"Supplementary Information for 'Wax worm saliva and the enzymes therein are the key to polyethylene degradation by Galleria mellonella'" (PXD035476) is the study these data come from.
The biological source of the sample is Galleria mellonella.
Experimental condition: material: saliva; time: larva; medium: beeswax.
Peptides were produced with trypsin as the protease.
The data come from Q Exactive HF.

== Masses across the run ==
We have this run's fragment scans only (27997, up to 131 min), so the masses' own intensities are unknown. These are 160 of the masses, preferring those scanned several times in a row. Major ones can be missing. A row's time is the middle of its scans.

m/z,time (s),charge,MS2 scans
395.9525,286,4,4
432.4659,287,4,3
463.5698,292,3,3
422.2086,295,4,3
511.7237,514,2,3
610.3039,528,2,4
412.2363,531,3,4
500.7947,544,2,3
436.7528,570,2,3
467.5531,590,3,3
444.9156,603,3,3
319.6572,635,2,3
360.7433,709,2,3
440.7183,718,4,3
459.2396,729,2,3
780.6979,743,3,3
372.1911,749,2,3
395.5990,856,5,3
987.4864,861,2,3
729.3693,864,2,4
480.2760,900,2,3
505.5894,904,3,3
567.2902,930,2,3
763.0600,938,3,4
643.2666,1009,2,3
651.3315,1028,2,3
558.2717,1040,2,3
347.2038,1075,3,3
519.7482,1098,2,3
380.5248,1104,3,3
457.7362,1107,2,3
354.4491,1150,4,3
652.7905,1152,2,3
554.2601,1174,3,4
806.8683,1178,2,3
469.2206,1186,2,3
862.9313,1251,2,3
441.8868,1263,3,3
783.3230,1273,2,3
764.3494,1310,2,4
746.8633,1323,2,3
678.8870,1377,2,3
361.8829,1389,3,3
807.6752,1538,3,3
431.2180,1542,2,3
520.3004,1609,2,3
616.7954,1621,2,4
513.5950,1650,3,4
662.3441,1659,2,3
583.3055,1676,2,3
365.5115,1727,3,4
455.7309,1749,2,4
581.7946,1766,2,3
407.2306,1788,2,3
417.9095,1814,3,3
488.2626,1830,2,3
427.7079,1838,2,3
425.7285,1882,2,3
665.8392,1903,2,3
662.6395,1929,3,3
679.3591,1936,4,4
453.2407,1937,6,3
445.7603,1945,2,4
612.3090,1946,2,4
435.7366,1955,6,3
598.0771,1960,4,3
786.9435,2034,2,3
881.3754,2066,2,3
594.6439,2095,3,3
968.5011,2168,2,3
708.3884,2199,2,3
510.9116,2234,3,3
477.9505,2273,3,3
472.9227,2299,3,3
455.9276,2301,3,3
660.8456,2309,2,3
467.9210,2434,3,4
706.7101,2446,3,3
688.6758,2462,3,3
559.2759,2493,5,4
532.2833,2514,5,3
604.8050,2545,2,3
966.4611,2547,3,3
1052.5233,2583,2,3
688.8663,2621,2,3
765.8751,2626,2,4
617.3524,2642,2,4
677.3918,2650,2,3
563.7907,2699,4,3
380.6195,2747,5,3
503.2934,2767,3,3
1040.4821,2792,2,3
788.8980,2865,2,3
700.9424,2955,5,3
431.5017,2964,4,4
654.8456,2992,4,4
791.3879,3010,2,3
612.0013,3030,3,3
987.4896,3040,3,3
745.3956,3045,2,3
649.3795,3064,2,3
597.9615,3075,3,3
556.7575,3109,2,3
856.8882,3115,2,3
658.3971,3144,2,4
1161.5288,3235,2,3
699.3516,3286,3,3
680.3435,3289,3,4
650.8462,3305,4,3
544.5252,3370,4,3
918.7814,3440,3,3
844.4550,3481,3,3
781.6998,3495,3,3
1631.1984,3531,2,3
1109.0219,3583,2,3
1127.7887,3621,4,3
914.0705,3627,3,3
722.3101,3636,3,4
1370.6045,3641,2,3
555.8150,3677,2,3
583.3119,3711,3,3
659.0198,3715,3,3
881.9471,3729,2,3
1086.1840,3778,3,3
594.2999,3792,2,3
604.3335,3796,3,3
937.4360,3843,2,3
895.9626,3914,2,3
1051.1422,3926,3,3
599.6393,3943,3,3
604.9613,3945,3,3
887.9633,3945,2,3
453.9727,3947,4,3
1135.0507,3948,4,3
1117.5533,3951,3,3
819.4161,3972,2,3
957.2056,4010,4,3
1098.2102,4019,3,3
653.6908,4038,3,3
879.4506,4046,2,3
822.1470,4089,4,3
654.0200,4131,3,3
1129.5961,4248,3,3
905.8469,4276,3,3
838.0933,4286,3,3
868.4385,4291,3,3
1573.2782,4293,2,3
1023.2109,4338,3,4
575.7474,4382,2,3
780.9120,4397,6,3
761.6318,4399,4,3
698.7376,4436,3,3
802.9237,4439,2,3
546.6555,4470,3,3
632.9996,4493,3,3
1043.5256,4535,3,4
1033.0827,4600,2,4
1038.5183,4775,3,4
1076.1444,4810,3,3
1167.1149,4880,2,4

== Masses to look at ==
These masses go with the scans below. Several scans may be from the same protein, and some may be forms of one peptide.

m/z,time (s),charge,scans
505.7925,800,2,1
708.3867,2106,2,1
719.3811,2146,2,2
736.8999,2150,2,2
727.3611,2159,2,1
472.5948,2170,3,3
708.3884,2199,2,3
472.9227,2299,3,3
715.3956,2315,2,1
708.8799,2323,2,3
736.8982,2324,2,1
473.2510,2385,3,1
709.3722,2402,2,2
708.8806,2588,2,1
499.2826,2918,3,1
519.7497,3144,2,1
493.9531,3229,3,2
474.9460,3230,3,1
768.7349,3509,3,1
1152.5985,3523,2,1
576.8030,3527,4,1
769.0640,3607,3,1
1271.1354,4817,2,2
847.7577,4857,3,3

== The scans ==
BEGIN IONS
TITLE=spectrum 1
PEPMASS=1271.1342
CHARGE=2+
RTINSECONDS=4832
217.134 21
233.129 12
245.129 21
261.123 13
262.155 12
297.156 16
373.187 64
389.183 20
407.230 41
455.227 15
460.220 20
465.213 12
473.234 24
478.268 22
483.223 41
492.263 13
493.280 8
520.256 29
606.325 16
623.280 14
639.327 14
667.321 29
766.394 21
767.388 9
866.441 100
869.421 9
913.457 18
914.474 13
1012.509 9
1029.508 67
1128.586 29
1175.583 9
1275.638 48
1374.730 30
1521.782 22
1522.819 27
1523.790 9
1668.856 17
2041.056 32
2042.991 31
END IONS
Suggested sequence: GTEGGVPFQFFVFVYPYQAPYK [0.99]
Protein: Arylphorin-like (LOC113516215, A0ABM3N0F0)
Fragment annotation:
217.13,PF-CO internal
233.13,YP-CO internal
245.13,PF internal
261.12,YP internal
297.16,QAP internal
373.19,PFQ internal
389.18,PYQ internal
407.23,y3+
460.22,PYQA internal
478.27,y4+
483.22,b6-H2O+
493.28,FVFV internal
520.26,PFQF internal
606.33,y5+
766.39,PFQFFV internal
866.44,y7+
1012.51,y16-NH3++
1029.51,y8+
1128.59,y9+
1275.64,y10+
1374.73,y11+
1521.78,y12+
1668.86,y13+
2041.06,y16+

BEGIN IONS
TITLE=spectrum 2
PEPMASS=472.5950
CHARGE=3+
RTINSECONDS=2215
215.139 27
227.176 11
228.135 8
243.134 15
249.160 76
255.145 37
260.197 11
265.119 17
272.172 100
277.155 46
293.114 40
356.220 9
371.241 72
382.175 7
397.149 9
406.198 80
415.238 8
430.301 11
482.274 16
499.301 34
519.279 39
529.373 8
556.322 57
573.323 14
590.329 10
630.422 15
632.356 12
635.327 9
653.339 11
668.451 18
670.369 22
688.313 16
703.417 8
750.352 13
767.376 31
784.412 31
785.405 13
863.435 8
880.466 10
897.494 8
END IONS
Suggested sequence: IYELLNNGQVPR [0.99]
Protein: Arylphorin-like (LOC113516215, A0ABM3N0F0)
Fragment annotation:
215.14,EL-CO internal
227.18,LL internal
228.14,LN internal
243.13,EL internal
249.16,a2+
255.15,y2-NH3+
265.12,YE-CO internal
272.17,y2+
277.16,b2+
293.11,YE internal
356.22,ELL internal
371.24,y3+
406.20,b3+
482.27,y4-NH3+
499.30,y4+
519.28,b4+
556.32,y5+
653.34,y6-NH3+
670.37,y6+
767.38,y7-NH3+
784.41,y7+
880.47,y8-NH3+
897.49,y8+

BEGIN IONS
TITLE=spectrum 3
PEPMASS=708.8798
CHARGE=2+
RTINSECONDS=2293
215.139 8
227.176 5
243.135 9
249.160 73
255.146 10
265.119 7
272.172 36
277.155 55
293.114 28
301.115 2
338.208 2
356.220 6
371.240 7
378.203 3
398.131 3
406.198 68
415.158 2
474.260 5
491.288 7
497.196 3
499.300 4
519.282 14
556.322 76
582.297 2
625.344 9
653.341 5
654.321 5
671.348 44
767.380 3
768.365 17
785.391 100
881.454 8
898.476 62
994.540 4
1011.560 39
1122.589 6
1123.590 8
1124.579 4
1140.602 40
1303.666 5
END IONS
Against scan 2, the neutral mass is about 0.98 Da heavier. Shared peaks include scan 2's b2+, b3+, b4+, y2+, y3+, y4+ and y5+. Shifted by that mass: that scan's y6+ to 671.35, y7+ to 785.39, y8+ to 898.48.
Suggested sequence: IYELLNN[Deamidated]GQVPR [0.99]
Protein: Arylphorin-like (LOC113516215, A0ABM3N0F0)
Fragment annotation:
215.14,EL-CO internal
227.18,LL internal
243.14,EL internal
249.16,a2+
255.15,y2-NH3+
265.12,YE-CO internal
272.17,y2+
277.16,b2+
293.11,YE internal
301.12,N[Deamidated]GQ internal
338.21,ELL-H2O internal
356.22,ELL internal
371.24,y3+
378.20,a3+
406.20,b3+
415.16,NN[Deamidated]GQ internal
491.29,a4+
499.30,y4+
519.28,b4+
556.32,y5+
654.32,y6-NH3+
671.35,y6+
768.37,y7-NH3+
785.39,y7+
881.45,y8-NH3+
898.48,y8+
994.54,y9-NH3+
1011.56,y9+
1122.59,y10-H2O+
1123.59,y10-H2O+ isotope
1140.60,y10+
1303.67,y11+

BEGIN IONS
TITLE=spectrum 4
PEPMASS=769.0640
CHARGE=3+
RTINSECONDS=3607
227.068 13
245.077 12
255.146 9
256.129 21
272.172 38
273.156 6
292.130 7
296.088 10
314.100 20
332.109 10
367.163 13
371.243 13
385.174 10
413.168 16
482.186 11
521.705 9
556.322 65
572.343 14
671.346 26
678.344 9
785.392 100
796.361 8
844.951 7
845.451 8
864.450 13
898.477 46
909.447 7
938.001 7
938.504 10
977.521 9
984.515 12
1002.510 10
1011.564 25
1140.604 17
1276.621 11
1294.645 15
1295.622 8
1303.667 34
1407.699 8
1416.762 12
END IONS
Suggested sequence: EDSVSVSK[Carboxymethyl]IYELLNNGQVPR [0.35]
Protein: Arylphorin-like (LOC113516215, A0ABM3N0F0), if the peptide is right
Fragment annotation:
227.07,b2-H2O+
245.08,b2+
255.15,y2-NH3+
272.17,y2+
314.10,b3-H2O+
332.11,b3+
371.24,y3+
413.17,b4-H2O+
556.32,y5+
844.95,y14++
845.45,y14++ isotope
938.00,y16++
938.50,y16++ isotope
1295.62,b11+

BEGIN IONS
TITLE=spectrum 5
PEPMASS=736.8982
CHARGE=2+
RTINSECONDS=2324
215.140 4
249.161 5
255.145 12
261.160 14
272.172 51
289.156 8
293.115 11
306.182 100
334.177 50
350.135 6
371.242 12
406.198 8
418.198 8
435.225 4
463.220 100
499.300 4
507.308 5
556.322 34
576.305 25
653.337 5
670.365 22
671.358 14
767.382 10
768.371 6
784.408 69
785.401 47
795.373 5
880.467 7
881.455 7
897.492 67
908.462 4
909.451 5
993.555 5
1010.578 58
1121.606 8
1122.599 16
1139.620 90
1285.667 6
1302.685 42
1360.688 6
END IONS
Against scan 2, the neutral mass is about 57.02 Da heavier. Shared peaks include that scan's y2+, y3+, y4+, y5+, y6+, y7+ and y8+. Shifted by that mass: scan 2's b2+ to 334.18, b3+ to 463.22, b4+ to 576.31.
Suggested sequence: [Carbamidomethyl]-IYELLNNGQVPR [0.90]
Protein: Arylphorin-like (LOC113516215, A0ABM3N0F0)
Fragment annotation:
255.15,y2-NH3+
272.17,y2+
293.12,YE internal
306.18,a2+
334.18,b2+
371.24,y3+
406.20,YEL internal
435.23,a3+
463.22,b3+
499.30,y4+
556.32,y5+
576.31,b4+
653.34,y6-NH3+
670.37,y6+
767.38,y7-NH3+
784.41,y7+
880.47,y8-NH3+
897.49,y8+
993.56,y9-NH3+
1010.58,y9+
1121.61,y10-H2O+
1122.60,y10-NH3+
1139.62,y10+
1285.67,y11-NH3+
1302.69,y11+

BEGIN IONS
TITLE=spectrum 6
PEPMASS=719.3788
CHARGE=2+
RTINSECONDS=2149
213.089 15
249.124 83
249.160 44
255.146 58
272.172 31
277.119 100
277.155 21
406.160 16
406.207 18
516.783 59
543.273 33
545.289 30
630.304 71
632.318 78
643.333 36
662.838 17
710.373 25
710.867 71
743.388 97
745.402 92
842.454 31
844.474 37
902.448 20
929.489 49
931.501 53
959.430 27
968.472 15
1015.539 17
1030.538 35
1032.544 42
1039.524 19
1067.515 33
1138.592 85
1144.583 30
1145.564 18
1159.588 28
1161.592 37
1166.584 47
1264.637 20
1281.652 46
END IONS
Suggested sequence: none found

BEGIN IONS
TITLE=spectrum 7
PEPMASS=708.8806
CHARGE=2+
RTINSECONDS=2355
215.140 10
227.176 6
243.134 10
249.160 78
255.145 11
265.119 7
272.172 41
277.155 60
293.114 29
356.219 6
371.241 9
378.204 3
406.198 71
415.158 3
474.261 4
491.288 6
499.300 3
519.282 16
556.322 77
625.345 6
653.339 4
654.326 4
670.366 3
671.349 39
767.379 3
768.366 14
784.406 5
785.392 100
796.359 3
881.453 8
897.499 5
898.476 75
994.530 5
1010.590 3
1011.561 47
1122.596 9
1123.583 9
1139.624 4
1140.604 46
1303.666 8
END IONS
The same precursor as scan 3. Shared peaks include that scan's y4+, y5+, y6+, y7+, y8+, y9+, y10+ and y11+.
Suggested sequence: IYELLNN[Deamidated]GQVPR [0.99]
Protein: Arylphorin-like (LOC113516215, A0ABM3N0F0)
Fragment annotation:
215.14,EL-CO internal
227.18,LL internal
243.13,EL internal
249.16,a2+
255.15,y2-NH3+
265.12,YE-CO internal
272.17,y2+
277.16,b2+
293.11,YE internal
356.22,ELL internal
371.24,y3+
378.20,a3+
406.20,b3+
415.16,NN[Deamidated]GQ internal
491.29,a4+
499.30,y4+
519.28,b4+
556.32,y5+
654.33,y6-NH3+
671.35,y6+
768.37,y7-NH3+
785.39,y7+
881.45,y8-NH3+
898.48,y8+
994.53,y9-NH3+
1011.56,y9+
1122.60,y10-H2O+
1123.58,y10-NH3+
1140.60,y10+
1303.67,y11+

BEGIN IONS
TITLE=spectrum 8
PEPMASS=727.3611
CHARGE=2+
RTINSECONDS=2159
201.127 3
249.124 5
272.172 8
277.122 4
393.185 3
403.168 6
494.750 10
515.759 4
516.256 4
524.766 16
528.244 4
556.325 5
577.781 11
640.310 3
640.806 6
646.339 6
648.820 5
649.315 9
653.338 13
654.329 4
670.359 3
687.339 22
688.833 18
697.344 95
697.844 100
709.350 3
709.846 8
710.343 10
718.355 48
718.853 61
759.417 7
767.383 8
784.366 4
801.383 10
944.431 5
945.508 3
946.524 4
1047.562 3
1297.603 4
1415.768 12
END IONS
Suggested sequence: IYELLNNGQVPR, carrying a calcium ion in place of two protons (+37.947 Da) at an undetermined site [0.30]
Protein: Arylphorin-like (LOC113516215, A0ABM3N0F0), if the peptide is right
Fragment annotation:
272.17,y2+
556.33,y5+
653.34,y6-NH3+
670.36,y6+
718.36,prec-H2O++
718.85,prec-NH3++
767.38,y7-NH3+
784.37,b6+

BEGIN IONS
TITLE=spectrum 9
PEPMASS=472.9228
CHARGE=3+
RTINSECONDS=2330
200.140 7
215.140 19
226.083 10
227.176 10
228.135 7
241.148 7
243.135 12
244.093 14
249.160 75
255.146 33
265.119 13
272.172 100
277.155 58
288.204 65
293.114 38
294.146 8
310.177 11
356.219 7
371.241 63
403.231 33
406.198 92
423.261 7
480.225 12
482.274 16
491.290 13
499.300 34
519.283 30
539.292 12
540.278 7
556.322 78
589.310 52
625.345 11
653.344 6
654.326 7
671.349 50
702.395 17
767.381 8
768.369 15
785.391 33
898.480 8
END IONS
The same neutral mass as scan 7, at another charge and at about the same time. The peaks in common include that scan's b4+, y2+, y3+, y4+, y5+, y6+, y7+ and y8+.
Suggested sequence: IYELLNN[Deamidated]GQVPR [0.99]
Protein: Arylphorin-like (LOC113516215, A0ABM3N0F0)
Fragment annotation:
200.14,LN-CO internal
215.14,EL-CO internal
227.18,LL internal
228.14,LN internal
243.14,EL internal
249.16,a2+
255.15,y2-NH3+
265.12,YE-CO internal
272.17,y2+
277.16,b2+
293.11,YE internal
356.22,ELL internal
371.24,y3+
406.20,b3+
482.27,y4-NH3+
491.29,a4+
499.30,y4+
519.28,b4+
539.29,y5-NH3+
556.32,y5+
654.33,y6-NH3+
671.35,y6+
768.37,y7-NH3+
785.39,y7+
898.48,y8+

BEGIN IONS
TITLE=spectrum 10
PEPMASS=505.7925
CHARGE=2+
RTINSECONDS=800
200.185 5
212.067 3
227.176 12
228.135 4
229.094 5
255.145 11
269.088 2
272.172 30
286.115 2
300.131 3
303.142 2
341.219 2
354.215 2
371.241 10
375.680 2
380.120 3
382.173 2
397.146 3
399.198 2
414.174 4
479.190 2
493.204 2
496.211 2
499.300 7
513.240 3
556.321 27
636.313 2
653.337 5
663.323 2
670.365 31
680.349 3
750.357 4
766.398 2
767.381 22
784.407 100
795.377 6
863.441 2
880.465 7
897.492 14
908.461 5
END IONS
Relative to scan 2, the neutral mass is about 405.19 Da lighter. Shared peaks include scan 2's y2+, y3+, y4+, y5+, y6+, y7+ and y8+.
Suggested sequence: LLNNGQVPR [0.99]
Protein: Arylphorin-like (LOC113516215, A0ABM3N0F0)
Fragment annotation:
227.18,b2+
228.14,LN internal
229.09,NN internal
255.15,y2-NH3+
272.17,y2+
286.12,NNG internal
300.13,NGQ internal
341.22,b3+
354.22,y3-NH3+
371.24,y3+
399.20,LNNG internal
414.17,NNGQ internal
499.30,y4+
556.32,y5+
653.34,y6-NH3+
670.37,y6+
767.38,y7-NH3+
784.41,y7+
880.47,y8-NH3+
897.49,y8+

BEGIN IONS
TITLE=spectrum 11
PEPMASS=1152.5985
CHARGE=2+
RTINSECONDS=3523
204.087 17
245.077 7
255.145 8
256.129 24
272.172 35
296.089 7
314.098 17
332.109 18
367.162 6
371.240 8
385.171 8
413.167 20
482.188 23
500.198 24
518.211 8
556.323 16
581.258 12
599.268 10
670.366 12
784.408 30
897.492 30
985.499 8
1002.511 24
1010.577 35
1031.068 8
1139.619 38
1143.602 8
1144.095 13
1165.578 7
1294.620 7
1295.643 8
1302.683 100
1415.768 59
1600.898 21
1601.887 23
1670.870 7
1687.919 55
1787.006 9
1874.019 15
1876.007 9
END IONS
Relative to scan 5, the neutral mass is about 831.40 Da heavier. Recurring here: scan 5's y3+, y5+, y6+, y7+, y8+, y9+, y10+ and y11+. Moved by the same mass: that scan's b2+ to 1165.58 (b10+ here), b3+ to 1294.62 (b11+ here).
Suggested sequence: EDSVSVSK[Carbamidomethyl]IYELLNNGQVPR [0.90]
Protein: Arylphorin-like (LOC113516215, A0ABM3N0F0)
Fragment annotation:
245.08,b2+
255.15,y2-NH3+
272.17,y2+
314.10,b3-H2O+
332.11,b3+
371.24,y3+
413.17,b4-H2O+
500.20,b5-H2O+
518.21,b5+
556.32,y5+
599.27,b6-H2O+
670.37,y6+
784.41,y7+
897.49,y8+
1002.51,b9+
1010.58,y9+
1139.62,y10+
1143.60,prec-H2O++
1144.10,prec-NH3++
1165.58,b10+
1294.62,b11+
1302.68,y11+
1415.77,y12+
1600.90,y13+
1687.92,y14+
1874.02,y16+

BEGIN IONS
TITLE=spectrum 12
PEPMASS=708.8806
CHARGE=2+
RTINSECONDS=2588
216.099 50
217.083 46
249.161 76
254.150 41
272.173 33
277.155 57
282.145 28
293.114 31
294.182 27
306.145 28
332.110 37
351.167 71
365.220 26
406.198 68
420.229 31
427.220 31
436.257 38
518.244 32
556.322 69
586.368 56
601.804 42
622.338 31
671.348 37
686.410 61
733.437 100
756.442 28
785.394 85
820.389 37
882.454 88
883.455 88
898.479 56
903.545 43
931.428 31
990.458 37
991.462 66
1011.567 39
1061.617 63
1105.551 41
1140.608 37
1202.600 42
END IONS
Same precursor as scan 7, but 4 min later. Shared peaks include scan 7's b3+, y2+, y5+, y6+, y7+, y8+, y9+ and y10+.
Suggested sequence: IYELLNN[Deamidated]GQVPR [0.99]
Protein: Arylphorin-like (LOC113516215, A0ABM3N0F0)
Fragment annotation:
249.16,a2+
272.17,y2+
277.16,b2+
406.20,b3+
556.32,y5+
671.35,y6+
785.39,y7+
898.48,y8+
1011.57,y9+
1140.61,y10+

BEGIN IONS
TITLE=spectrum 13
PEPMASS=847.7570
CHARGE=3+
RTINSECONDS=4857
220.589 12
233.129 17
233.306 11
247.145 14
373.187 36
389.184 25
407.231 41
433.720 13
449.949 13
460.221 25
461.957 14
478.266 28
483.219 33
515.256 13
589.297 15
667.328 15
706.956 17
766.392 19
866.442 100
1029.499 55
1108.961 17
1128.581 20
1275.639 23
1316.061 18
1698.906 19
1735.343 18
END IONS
The same neutral mass as scan 1, in a different charge state and at about the same time. Recurring here: that scan's y3+, y4+, y7+, y8+, y9+ and y10+.
Suggested sequence: GTEGGVPFQFFVFVYPYQAPYK [0.90]
Protein: Arylphorin-like (LOC113516215, A0ABM3N0F0)
Fragment annotation:
247.15,FV internal
373.19,PFQ internal
389.18,PYQ internal
407.23,y3+
433.72,y7++
460.22,PYQA internal
478.27,y4+
483.22,b6-H2O+
515.26,y8++
589.30,y5-NH3+
667.33,PFQFF internal
766.39,PFQFFV internal
866.44,y7+
1029.50,y8+
1128.58,y9+
1275.64,y10+

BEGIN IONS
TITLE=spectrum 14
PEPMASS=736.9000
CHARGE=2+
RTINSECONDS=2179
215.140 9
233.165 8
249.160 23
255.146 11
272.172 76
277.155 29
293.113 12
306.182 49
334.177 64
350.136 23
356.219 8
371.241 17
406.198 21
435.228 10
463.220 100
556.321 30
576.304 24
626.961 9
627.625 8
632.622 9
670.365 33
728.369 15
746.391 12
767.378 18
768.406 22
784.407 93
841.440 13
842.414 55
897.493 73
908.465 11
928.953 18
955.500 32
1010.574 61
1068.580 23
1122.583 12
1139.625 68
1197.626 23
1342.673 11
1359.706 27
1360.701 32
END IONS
Suggested sequence: [Carbamidomethyl]-IYELLNNGQVPR [0.35]; or IYE[Carbamidomethyl]LLNNGQVPR [0.05]
Protein: Arylphorin-like (LOC113516215, A0ABM3N0F0), if the peptide is right
Fragment annotation (best match):
255.15,y2-NH3+
272.17,y2+
293.11,YE internal
306.18,a2+
334.18,b2+
356.22,ELL internal
371.24,y3+
406.20,YEL internal
435.23,a3+
463.22,b3+
556.32,y5+
576.30,b4+
670.37,y6+
767.38,y7-NH3+
784.41,y7+
897.49,y8+
1010.57,y9+
1122.58,y10-NH3+
1139.63,y10+

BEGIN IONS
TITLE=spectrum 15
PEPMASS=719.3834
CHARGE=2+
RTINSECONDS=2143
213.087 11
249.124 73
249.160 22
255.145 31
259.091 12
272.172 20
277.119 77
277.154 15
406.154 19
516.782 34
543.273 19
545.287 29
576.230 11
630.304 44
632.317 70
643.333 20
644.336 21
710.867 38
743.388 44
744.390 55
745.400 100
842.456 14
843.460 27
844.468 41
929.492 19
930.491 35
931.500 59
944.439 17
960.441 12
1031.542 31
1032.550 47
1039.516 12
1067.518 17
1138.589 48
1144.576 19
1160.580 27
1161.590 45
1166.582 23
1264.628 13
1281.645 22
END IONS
Suggested sequence: not identified

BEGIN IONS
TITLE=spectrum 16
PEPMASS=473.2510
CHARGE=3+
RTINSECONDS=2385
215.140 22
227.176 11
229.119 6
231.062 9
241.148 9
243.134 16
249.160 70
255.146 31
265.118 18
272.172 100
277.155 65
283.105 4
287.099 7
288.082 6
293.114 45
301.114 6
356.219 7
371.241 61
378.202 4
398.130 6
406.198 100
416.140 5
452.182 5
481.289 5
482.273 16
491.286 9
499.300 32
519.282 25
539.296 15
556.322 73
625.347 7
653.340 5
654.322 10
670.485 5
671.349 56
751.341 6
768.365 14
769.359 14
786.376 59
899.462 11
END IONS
Against scan 7, this peptide measures about 0.98 Da heavier. Recurring here: that scan's b2+, b3+, b4+, y2+, y3+, y4+, y5+ and y6+. Moved by the same mass: that scan's y7+ to 786.38, y8+ to 899.46.
Suggested sequence: IYELLN[Deamidated]N[Deamidated]GQVPR [0.99]
Protein: Arylphorin-like (LOC113516215, A0ABM3N0F0)
Fragment annotation:
215.14,EL-CO internal
227.18,LL internal
229.12,LN[Deamidated] internal
231.06,N[Deamidated]N[Deamidated] internal
243.13,EL internal
249.16,a2+
255.15,y2-NH3+
265.12,YE-CO internal
272.17,y2+
277.16,b2+
288.08,N[Deamidated]N[Deamidated]G internal
293.11,YE internal
301.11,N[Deamidated]GQ internal
356.22,ELL internal
371.24,y3+
378.20,a3+
406.20,b3+
416.14,N[Deamidated]N[Deamidated]GQ internal
481.29,y4-H2O+
482.27,y4-NH3+
491.29,a4+
499.30,y4+
519.28,b4+
539.30,y5-NH3+
556.32,y5+
654.32,y6-NH3+
671.35,y6+
786.38,y7+
899.46,y8+

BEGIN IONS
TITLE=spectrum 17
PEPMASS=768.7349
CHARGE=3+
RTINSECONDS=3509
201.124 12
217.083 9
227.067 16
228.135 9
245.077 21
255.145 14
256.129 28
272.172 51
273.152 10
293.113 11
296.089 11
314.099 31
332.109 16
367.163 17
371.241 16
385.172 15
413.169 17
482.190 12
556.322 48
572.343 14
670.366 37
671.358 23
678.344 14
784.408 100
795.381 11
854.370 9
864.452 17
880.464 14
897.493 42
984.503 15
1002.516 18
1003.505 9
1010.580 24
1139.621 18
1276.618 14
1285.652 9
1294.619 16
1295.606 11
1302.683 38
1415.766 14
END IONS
The same neutral mass as scan 11, in a different charge state and at about the same time. The peaks in common include that scan's y5+, y6+, y7+, y8+, y9+, y10+, y11+ and y12+.
Suggested sequence: EDSVSVSK[Carbamidomethyl]IYELLNNGQVPR [0.70]
Protein: Arylphorin-like (LOC113516215, A0ABM3N0F0), if the peptide is right
Fragment annotation:
217.08,a2+
227.07,b2-H2O+
228.14,LN internal
245.08,b2+
255.15,y2-NH3+
272.17,y2+
293.11,YE internal
314.10,b3-H2O+
332.11,b3+
371.24,y3+
413.17,b4-H2O+
556.32,y5+
670.37,y6+
784.41,y7+
880.46,y8-NH3+
897.49,y8+
984.50,b9-H2O+
1002.52,b9+
1010.58,y9+
1139.62,y10+
1276.62,b11-H2O+
1285.65,y11-NH3+
1294.62,b11+
1302.68,y11+
1415.77,y12+

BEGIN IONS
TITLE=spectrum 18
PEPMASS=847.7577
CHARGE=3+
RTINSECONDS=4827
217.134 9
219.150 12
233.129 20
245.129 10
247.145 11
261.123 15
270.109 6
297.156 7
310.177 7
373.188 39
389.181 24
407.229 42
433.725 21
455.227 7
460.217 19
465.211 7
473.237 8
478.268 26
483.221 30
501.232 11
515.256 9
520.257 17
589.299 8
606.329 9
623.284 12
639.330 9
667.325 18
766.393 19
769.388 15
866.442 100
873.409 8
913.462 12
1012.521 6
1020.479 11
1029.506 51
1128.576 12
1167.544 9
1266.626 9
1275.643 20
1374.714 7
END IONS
The same precursor as scan 13. Recurring here: scan 13's y3+, y4+, y7+, y7++, y8+, y8++, y9+ and y10+.
Suggested sequence: GTEGGVPFQFFVFVYPYQAPYK [0.99]
Protein: Arylphorin-like (LOC113516215, A0ABM3N0F0)
Fragment annotation:
217.13,PF-CO internal
219.15,FV-CO internal
233.13,YP-CO internal
245.13,PF internal
247.15,FV internal
261.12,YP internal
270.11,b3-H2O+
297.16,QAP internal
310.18,y2+
373.19,PFQ internal
389.18,PYQ internal
407.23,y3+
433.73,y7++
460.22,PYQA internal
473.24,a6+
478.27,y4+
483.22,b6-H2O+
501.23,b6+
515.26,y8++
520.26,PFQF internal
589.30,y5-NH3+
606.33,y5+
667.33,PFQFF internal
766.39,PFQFFV internal
769.39,y6+
866.44,y7+
873.41,b9+
1020.48,b10+
1029.51,y8+
1128.58,y9+
1167.54,b11+
1266.63,b12+
1275.64,y10+
1374.71,y11+

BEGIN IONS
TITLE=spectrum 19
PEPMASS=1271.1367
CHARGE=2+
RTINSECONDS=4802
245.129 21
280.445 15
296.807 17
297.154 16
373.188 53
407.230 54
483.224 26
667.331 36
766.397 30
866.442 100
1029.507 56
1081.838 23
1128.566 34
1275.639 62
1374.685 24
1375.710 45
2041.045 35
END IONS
Same precursor as scan 1. Recurring here: scan 1's y3+, y7+, y8+, y9+, y10+ and y16+.
Suggested sequence: GTEGGVPFQFFVFVYPYQAPYK [0.90]
Protein: Arylphorin-like (LOC113516215, A0ABM3N0F0)
Fragment annotation:
245.13,PF internal
297.15,QAP internal
373.19,PFQ internal
407.23,y3+
483.22,b6-H2O+
766.40,PFQFFV internal
866.44,y7+
1029.51,y8+
1128.57,y9+
1275.64,y10+
2041.05,y16+

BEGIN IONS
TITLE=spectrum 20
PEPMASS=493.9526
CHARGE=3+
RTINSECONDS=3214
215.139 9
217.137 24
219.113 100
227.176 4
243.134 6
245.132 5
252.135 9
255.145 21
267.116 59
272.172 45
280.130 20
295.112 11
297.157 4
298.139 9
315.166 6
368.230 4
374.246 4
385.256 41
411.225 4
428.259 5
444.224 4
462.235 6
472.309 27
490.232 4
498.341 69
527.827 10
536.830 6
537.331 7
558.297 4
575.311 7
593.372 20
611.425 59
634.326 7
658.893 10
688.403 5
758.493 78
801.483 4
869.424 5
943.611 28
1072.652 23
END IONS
Suggested sequence: YMIEK[Carbamidomethyl]FLLLPR [0.90]
Protein: Arylphorin-like (LOC113516215, A0ABM3N0F0)
Fragment annotation:
215.14,IE-CO internal
217.14,MI-CO internal
227.18,LL internal
243.13,IE internal
245.13,MI internal
255.15,y2-NH3+
267.12,a2+
272.17,y2+
295.11,b2+
297.16,EK[Carbamidomethyl]-H2O internal
315.17,EK[Carbamidomethyl] internal
368.23,y3-NH3+
374.25,FLL internal
385.26,y3+
444.22,EK[Carbamidomethyl]F-H2O internal
462.24,EK[Carbamidomethyl]F internal
472.31,y7++
498.34,y4+
527.83,y8-H2O++
536.83,y8++
537.33,y8++ isotope
593.37,y9++
611.43,y5+
658.89,y10++
758.49,y6+
869.42,b6+
943.61,y7+
1072.65,y8+

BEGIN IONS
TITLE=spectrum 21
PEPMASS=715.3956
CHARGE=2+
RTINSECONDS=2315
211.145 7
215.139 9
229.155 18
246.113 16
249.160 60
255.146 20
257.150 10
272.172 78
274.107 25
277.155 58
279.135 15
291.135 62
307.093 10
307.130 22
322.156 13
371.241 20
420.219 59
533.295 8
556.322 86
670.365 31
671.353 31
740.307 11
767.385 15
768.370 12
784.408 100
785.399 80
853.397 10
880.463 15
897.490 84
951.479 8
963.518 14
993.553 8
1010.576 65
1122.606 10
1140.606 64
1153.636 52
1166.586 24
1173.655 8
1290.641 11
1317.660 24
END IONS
Against scan 2, this peptide measures about 14.01 Da heavier. Recurring here: that scan's b2+, y2+, y3+, y5+, y6+, y7+ and y8+. Shifted by that mass: scan 2's b4+ to 533.30.
Suggested sequence: IYE[Methyl]LLNNGQVPR [0.90]
Protein: Arylphorin-like (LOC113516215, A0ABM3N0F0)
Fragment annotation:
229.16,E[Methyl]L-CO internal
249.16,a2+
255.15,y2-NH3+
257.15,E[Methyl]L internal
272.17,y2+
277.16,b2+
279.14,YE[Methyl]-CO internal
307.13,YE[Methyl] internal
371.24,y3+
533.30,b4+
556.32,y5+
670.37,y6+
767.39,y7-NH3+
784.41,y7+
880.46,y8-NH3+
897.49,y8+
993.55,y9-NH3+
1010.58,y9+
1140.61,b10-H2O+
1153.64,y10+

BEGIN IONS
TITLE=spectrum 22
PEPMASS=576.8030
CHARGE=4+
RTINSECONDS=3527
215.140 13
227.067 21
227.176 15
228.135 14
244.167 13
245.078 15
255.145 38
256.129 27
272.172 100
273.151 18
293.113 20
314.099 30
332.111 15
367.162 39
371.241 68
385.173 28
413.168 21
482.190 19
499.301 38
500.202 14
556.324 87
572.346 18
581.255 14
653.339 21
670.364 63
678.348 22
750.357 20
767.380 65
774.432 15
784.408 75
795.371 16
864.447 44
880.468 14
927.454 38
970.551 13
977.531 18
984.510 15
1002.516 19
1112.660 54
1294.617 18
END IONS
Same neutral mass as scan 11, at another charge and at about the same time. Shared peaks include scan 11's b3+, b9+, b11+, y2+, y3+, y5+, y6+ and y7+.
Suggested sequence: EDSVSVSK[Carbamidomethyl]IYELLNNGQVPR [0.70]
Protein: Arylphorin-like (LOC113516215, A0ABM3N0F0), if the peptide is right
Fragment annotation:
227.07,b2-H2O+
227.18,LL internal
228.14,LN internal
245.08,b2+
255.15,y2-NH3+
272.17,y2+
293.11,YE internal
314.10,b3-H2O+
332.11,b3+
371.24,y3+
413.17,b4-H2O+
499.30,y4+
500.20,b5-H2O+
556.32,y5+
653.34,y6-NH3+
670.36,y6+
767.38,y7-NH3+
784.41,y7+
880.47,y8-NH3+
984.51,b9-H2O+
1002.52,b9+
1294.62,b11+

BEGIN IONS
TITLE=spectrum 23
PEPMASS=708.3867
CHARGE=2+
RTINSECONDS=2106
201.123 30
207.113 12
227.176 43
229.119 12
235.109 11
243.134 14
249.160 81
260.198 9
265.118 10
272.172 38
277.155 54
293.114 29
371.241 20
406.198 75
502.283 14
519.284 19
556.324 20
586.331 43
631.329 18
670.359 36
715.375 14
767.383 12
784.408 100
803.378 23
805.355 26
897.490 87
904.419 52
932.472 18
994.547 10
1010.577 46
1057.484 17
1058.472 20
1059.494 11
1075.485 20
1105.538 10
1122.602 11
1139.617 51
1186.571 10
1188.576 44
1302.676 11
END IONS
Same neutral mass as scan 2, at another charge, but 2 min earlier. Shared peaks include scan 2's b3+, b4+, y2+, y3+, y5+, y6+, y7+ and y8+.
Suggested sequence: IYELLNNGQVPR [0.99]
Protein: Arylphorin-like (LOC113516215, A0ABM3N0F0)
Fragment annotation:
227.18,LL internal
243.13,EL internal
249.16,a2+
265.12,YE-CO internal
272.17,y2+
277.16,b2+
293.11,YE internal
371.24,y3+
406.20,b3+
519.28,b4+
556.32,y5+
670.36,y6+
767.38,y7-NH3+
784.41,y7+
897.49,y8+
1010.58,y9+
1122.60,y10-NH3+
1139.62,y10+
1302.68,y11+

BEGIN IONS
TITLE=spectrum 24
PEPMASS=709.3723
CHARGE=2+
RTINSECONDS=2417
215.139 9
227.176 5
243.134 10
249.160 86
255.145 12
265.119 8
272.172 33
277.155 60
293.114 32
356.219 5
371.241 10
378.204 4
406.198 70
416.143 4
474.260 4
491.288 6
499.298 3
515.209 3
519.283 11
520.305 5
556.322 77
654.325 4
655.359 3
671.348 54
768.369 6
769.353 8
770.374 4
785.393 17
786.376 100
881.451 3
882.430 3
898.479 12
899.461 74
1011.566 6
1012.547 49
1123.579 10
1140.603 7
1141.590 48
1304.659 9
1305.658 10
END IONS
Same neutral mass as scan 16, in a different charge state. Recurring here: that scan's b4+, y2+, y3+, y4+, y5+, y6+, y7+ and y8+.
Suggested sequence: IYELLN[Deamidated]N[Deamidated]GQVPR [0.99]
Protein: Arylphorin-like (LOC113516215, A0ABM3N0F0)
Fragment annotation:
215.14,EL-CO internal
227.18,LL internal
243.13,EL internal
249.16,a2+
255.15,y2-NH3+
265.12,YE-CO internal
272.17,y2+
277.16,b2+
293.11,YE internal
356.22,ELL internal
371.24,y3+
378.20,a3+
406.20,b3+
416.14,N[Deamidated]N[Deamidated]GQ internal
491.29,a4+
499.30,y4+
519.28,b4+
556.32,y5+
654.33,y6-NH3+
671.35,y6+
769.35,y7-NH3+
786.38,y7+
882.43,y8-NH3+
899.46,y8+
1012.55,y9+
1123.58,y10-H2O+
1141.59,y10+
1304.66,y11+
1305.66,y11+ isotope

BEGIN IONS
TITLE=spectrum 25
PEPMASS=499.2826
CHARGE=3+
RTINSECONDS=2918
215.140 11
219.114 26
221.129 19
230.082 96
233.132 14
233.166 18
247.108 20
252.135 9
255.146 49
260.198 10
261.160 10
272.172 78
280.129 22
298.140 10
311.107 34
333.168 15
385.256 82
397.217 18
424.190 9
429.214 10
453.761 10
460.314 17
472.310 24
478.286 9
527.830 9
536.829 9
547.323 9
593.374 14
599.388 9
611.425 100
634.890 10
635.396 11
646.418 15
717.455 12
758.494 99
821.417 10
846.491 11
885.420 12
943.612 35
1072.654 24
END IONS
Against scan 20, the neutral mass is about 15.99 Da heavier. Recurring here: that scan's y3+, y5+, y6+, y7+, y7++, y8+, y8++ and y9++. Shifted by that mass: scan 20's b2+ to 311.11, b6+ to 885.42.
Suggested sequence: YM[Oxidation]IEK[Carbamidomethyl]FLLLPR [0.90]
Protein: Arylphorin-like (LOC113516215, A0ABM3N0F0)
Fragment annotation:
233.17,FL-CO internal
247.11,b2-CH4SO+
255.15,y2-NH3+
261.16,FL internal
272.17,y2+
311.11,b2+
385.26,y3+
424.19,b3+
472.31,y7++
527.83,y8-H2O++
536.83,y8++
593.37,y9++
611.43,y5+
758.49,y6+
821.42,b6-CH4SO+
885.42,b6+
943.61,y7+
1072.65,y8+

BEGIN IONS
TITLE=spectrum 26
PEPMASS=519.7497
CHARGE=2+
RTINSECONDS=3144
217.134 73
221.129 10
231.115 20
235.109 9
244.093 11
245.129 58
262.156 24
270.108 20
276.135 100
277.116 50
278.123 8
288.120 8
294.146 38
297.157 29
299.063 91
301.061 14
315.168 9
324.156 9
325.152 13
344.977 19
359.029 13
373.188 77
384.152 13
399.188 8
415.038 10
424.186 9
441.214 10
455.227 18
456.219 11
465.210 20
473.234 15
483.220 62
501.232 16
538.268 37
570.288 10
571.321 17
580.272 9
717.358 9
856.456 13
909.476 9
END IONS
Suggested sequence: GTEGGVPFQF [0.90]
Protein: Arylphorin-like (LOC113516215, A0ABM3N0F0)
Fragment annotation:
244.09,EGG internal
270.11,b3-H2O+
276.14,y2-H2O+
277.12,y2-NH3+
288.12,b3+
294.15,y2+
373.19,PFQ internal
384.15,b5-H2O+
424.19,y3-NH3+
441.21,y3+
473.23,a6+
483.22,b6-H2O+
501.23,b6+
538.27,y4+
580.27,b7-H2O+

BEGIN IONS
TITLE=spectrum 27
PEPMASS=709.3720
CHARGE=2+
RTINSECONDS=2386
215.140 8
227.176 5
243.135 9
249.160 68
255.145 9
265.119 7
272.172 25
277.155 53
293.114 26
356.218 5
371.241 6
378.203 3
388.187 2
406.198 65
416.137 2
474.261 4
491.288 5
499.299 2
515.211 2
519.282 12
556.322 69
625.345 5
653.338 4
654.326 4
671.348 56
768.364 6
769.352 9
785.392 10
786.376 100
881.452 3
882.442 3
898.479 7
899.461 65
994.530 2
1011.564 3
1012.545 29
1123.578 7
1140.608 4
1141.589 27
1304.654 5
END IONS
The same precursor as scan 24. Recurring here: that scan's y4+, y5+, y6+, y7+, y8+, y9+, y10+ and y11+.
Suggested sequence: IYELLN[Deamidated]N[Deamidated]GQVPR [0.99]
Protein: Arylphorin-like (LOC113516215, A0ABM3N0F0)
Fragment annotation:
215.14,EL-CO internal
227.18,LL internal
243.14,EL internal
249.16,a2+
255.15,y2-NH3+
265.12,YE-CO internal
272.17,y2+
277.16,b2+
293.11,YE internal
356.22,ELL internal
371.24,y3+
378.20,a3+
388.19,b3-H2O+
406.20,b3+
491.29,a4+
499.30,y4+
519.28,b4+
556.32,y5+
654.33,y6-NH3+
671.35,y6+
769.35,y7-NH3+
786.38,y7+
882.44,y8-NH3+
899.46,y8+
1012.55,y9+
1123.58,y10-H2O+
1141.59,y10+
1304.65,y11+

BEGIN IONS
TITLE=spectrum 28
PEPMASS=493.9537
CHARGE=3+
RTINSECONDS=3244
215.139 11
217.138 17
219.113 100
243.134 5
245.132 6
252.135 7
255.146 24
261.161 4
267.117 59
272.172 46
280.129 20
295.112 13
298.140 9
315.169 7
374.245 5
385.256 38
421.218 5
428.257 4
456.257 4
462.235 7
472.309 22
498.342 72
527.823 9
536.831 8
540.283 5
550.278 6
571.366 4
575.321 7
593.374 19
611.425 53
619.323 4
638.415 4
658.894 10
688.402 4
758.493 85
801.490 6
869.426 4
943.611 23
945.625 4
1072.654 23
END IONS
The same precursor as scan 20. Recurring here: scan 20's y5+, y6+, y7+, y7++, y8+, y8++, y9++ and y10++.
Suggested sequence: YMIEK[Carbamidomethyl]FLLLPR [0.90]
Protein: Arylphorin-like (LOC113516215, A0ABM3N0F0)
Fragment annotation:
215.14,IE-CO internal
217.14,MI-CO internal
243.13,IE internal
245.13,MI internal
255.15,y2-NH3+
261.16,FL internal
267.12,a2+
272.17,y2+
295.11,b2+
315.17,EK[Carbamidomethyl] internal
374.25,FLL internal
385.26,y3+
462.24,EK[Carbamidomethyl]F internal
472.31,y7++
498.34,y4+
527.82,y8-H2O++
536.83,y8++
575.32,IEK[Carbamidomethyl]F internal
593.37,y9++
611.43,y5+
658.89,y10++
758.49,y6+
869.43,b6+
943.61,y7+
1072.65,y8+

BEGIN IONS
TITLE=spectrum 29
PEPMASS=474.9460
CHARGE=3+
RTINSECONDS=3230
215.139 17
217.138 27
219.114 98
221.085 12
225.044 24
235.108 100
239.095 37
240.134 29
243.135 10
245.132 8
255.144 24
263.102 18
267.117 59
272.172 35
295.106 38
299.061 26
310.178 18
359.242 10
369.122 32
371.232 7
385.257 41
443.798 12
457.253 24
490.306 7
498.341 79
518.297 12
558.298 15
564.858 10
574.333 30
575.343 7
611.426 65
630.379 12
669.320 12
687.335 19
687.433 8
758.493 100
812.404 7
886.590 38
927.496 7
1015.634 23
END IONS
Relative to scan 20, the neutral mass is about 57.02 Da lighter. Recurring here: scan 20's y2+, y3+, y4+, y5+ and y6+. Moved by the same mass, divided by the ion's charge: that scan's b6+ to 812.40, y7+ to 886.59, y7++ to 443.80, y8+ to 1015.63, y9++ to 564.86.
Suggested sequence: YMIEKFLLLPR [0.99]
Protein: Arylphorin-like (LOC113516215, A0ABM3N0F0)
Fragment annotation:
215.14,IE-CO internal
217.14,MI-CO internal
243.14,IE internal
245.13,MI internal
255.14,y2-NH3+
267.12,a2+
272.17,y2+
371.23,IEK internal
385.26,y3+
443.80,y7++
498.34,y4+
518.30,IEKF internal
564.86,y9++
611.43,y5+
630.38,y10++
758.49,y6+
812.40,b6+
886.59,y7+
1015.63,y8+

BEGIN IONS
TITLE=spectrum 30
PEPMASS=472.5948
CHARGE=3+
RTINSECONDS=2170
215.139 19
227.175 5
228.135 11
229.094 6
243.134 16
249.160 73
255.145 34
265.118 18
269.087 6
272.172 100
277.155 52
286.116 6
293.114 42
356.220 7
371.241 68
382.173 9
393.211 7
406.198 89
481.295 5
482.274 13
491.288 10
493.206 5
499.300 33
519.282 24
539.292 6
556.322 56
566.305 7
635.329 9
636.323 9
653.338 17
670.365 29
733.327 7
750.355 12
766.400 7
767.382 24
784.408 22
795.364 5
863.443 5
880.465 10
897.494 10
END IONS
Same precursor as scan 2. The peaks in common include scan 2's b4+, y2+, y3+, y4+, y5+, y6+, y7+ and y8+.
Suggested sequence: IYELLNNGQVPR [0.99]
Protein: Arylphorin-like (LOC113516215, A0ABM3N0F0)
Fragment annotation:
215.14,EL-CO internal
227.18,LL internal
228.14,LN internal
229.09,NN internal
243.13,EL internal
249.16,a2+
255.15,y2-NH3+
265.12,YE-CO internal
272.17,y2+
277.16,b2+
286.12,NNG internal
293.11,YE internal
356.22,ELL internal
371.24,y3+
406.20,b3+
482.27,y4-NH3+
491.29,a4+
499.30,y4+
519.28,b4+
539.29,y5-NH3+
556.32,y5+
653.34,y6-NH3+
670.37,y6+
767.38,y7-NH3+
784.41,y7+
880.47,y8-NH3+
897.49,y8+

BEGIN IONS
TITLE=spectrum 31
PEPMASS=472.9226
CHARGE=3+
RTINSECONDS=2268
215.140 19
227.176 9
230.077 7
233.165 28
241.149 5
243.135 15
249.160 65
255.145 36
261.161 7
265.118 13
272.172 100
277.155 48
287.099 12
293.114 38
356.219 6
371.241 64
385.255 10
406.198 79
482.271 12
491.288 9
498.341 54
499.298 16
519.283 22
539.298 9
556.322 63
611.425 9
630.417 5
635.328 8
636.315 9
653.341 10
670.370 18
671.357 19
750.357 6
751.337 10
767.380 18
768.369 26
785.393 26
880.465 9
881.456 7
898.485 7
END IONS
The same precursor as scan 9. Shared peaks include that scan's b2+, b3+, b4+, y2+, y3+, y4+, y5+ and y7+.
Suggested sequence: IYELLNN[Deamidated]GQVPR [0.70]; or IYELLN[Deamidated]NGQVPR [0.30]
Protein: Arylphorin-like (LOC113516215, A0ABM3N0F0)
Fragment annotation (best match):
215.14,EL-CO internal
227.18,LL internal
230.08,NN[Deamidated] internal
243.14,EL internal
249.16,a2+
255.15,y2-NH3+
265.12,YE-CO internal
272.17,y2+
277.16,b2+
287.10,NN[Deamidated]G internal
293.11,YE internal
356.22,ELL internal
371.24,y3+
406.20,b3+
482.27,y4-NH3+
491.29,a4+
499.30,y4+
519.28,b4+
539.30,y5-NH3+
556.32,y5+
768.37,y7-NH3+
785.39,y7+
881.46,y8-NH3+

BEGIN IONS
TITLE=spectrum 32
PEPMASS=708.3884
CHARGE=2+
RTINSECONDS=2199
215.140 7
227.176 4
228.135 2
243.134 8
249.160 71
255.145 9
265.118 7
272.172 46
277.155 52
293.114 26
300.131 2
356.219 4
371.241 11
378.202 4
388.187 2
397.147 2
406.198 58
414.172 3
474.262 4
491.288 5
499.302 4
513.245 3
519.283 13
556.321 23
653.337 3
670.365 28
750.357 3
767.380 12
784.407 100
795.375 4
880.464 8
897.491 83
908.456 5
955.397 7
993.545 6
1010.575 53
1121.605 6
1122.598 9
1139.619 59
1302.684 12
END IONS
The same neutral mass as scan 30, in a different charge state and at about the same time. Shared peaks include that scan's b4+, y2+, y3+, y4+, y5+, y6+, y7+ and y8+.
Suggested sequence: IYELLNNGQVPR [0.99]
Protein: Arylphorin-like (LOC113516215, A0ABM3N0F0)
Fragment annotation:
215.14,EL-CO internal
227.18,LL internal
228.14,LN internal
243.13,EL internal
249.16,a2+
255.15,y2-NH3+
265.12,YE-CO internal
272.17,y2+
277.16,b2+
293.11,YE internal
300.13,NGQ internal
356.22,ELL internal
371.24,y3+
378.20,a3+
388.19,b3-H2O+
406.20,b3+
414.17,NNGQ internal
491.29,a4+
499.30,y4+
519.28,b4+
556.32,y5+
653.34,y6-NH3+
670.37,y6+
767.38,y7-NH3+
784.41,y7+
880.46,y8-NH3+
897.49,y8+
993.55,y9-NH3+
1010.58,y9+
1121.61,y10-H2O+
1122.60,y10-NH3+
1139.62,y10+
1302.68,y11+

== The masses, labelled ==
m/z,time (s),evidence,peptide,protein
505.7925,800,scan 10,LLNNGQVPR,Arylphorin-like (A0ABM3N0F0)
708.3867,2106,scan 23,IYELLNNGQVPR,Arylphorin-like (A0ABM3N0F0)
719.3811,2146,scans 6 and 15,not assigned,-
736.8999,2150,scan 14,[Carbamidomethyl]-IYELLNNGQVPR (only a guess),"Arylphorin-like (A0ABM3N0F0), if the peptide is right"
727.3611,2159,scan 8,"IYELLNNGQVPR and a calcium ion in place of two protons (+37.947 Da), position not fixed by the fragments (only a guess)","Arylphorin-like (A0ABM3N0F0), if the peptide is right"
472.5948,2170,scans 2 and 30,IYELLNNGQVPR,Arylphorin-like (A0ABM3N0F0)
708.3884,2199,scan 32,IYELLNNGQVPR,Arylphorin-like (A0ABM3N0F0)
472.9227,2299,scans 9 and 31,IYELLNN[Deamidated]GQVPR,Arylphorin-like (A0ABM3N0F0)
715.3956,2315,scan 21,IYE[Methyl]LLNNGQVPR,Arylphorin-like (A0ABM3N0F0)
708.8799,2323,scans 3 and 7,IYELLNN[Deamidated]GQVPR,Arylphorin-like (A0ABM3N0F0)
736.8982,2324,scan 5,[Carbamidomethyl]-IYELLNNGQVPR,Arylphorin-like (A0ABM3N0F0)
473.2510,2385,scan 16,IYELLN[Deamidated]N[Deamidated]GQVPR,Arylphorin-like (A0ABM3N0F0)
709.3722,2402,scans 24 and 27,IYELLN[Deamidated]N[Deamidated]GQVPR,Arylphorin-like (A0ABM3N0F0)
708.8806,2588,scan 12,IYELLNN[Deamidated]GQVPR,Arylphorin-like (A0ABM3N0F0)
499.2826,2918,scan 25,YM[Oxidation]IEK[Carbamidomethyl]FLLLPR,Arylphorin-like (A0ABM3N0F0)
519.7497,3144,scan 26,GTEGGVPFQF,Arylphorin-like (A0ABM3N0F0)
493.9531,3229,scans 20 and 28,YMIEK[Carbamidomethyl]FLLLPR,Arylphorin-like (A0ABM3N0F0)
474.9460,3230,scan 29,YMIEKFLLLPR,Arylphorin-like (A0ABM3N0F0)
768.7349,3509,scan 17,EDSVSVSK[Carbamidomethyl]IYELLNNGQVPR (uncertain),"Arylphorin-like (A0ABM3N0F0), if the peptide is right"
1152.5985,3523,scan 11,EDSVSVSK[Carbamidomethyl]IYELLNNGQVPR,Arylphorin-like (A0ABM3N0F0)
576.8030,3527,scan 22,EDSVSVSK[Carbamidomethyl]IYELLNNGQVPR (uncertain),"Arylphorin-like (A0ABM3N0F0), if the peptide is right"
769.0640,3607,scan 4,EDSVSVSK[Carboxymethyl]IYELLNNGQVPR (only a guess),"Arylphorin-like (A0ABM3N0F0), if the peptide is right"
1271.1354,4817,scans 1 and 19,GTEGGVPFQFFVFVYPYQAPYK,Arylphorin-like (A0ABM3N0F0)
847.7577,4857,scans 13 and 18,GTEGGVPFQFFVFVYPYQAPYK,Arylphorin-like (A0ABM3N0F0)

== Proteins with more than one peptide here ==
- Scans 1, 2, 3, 5, 7, 9, 10, 11, 12, 13, 16, 18, 19, 20, 21, 23, 24, 25, 26, 27, 28, 29, 30, 31 and 32: 6 peptides of Arylphorin-like (LOC113516215, A0ABM3N0F0). These scans cover residues 579-609 and 616-637 of its 700 residues. Scans 4, 8, 14, 17 and 22 may belong here too.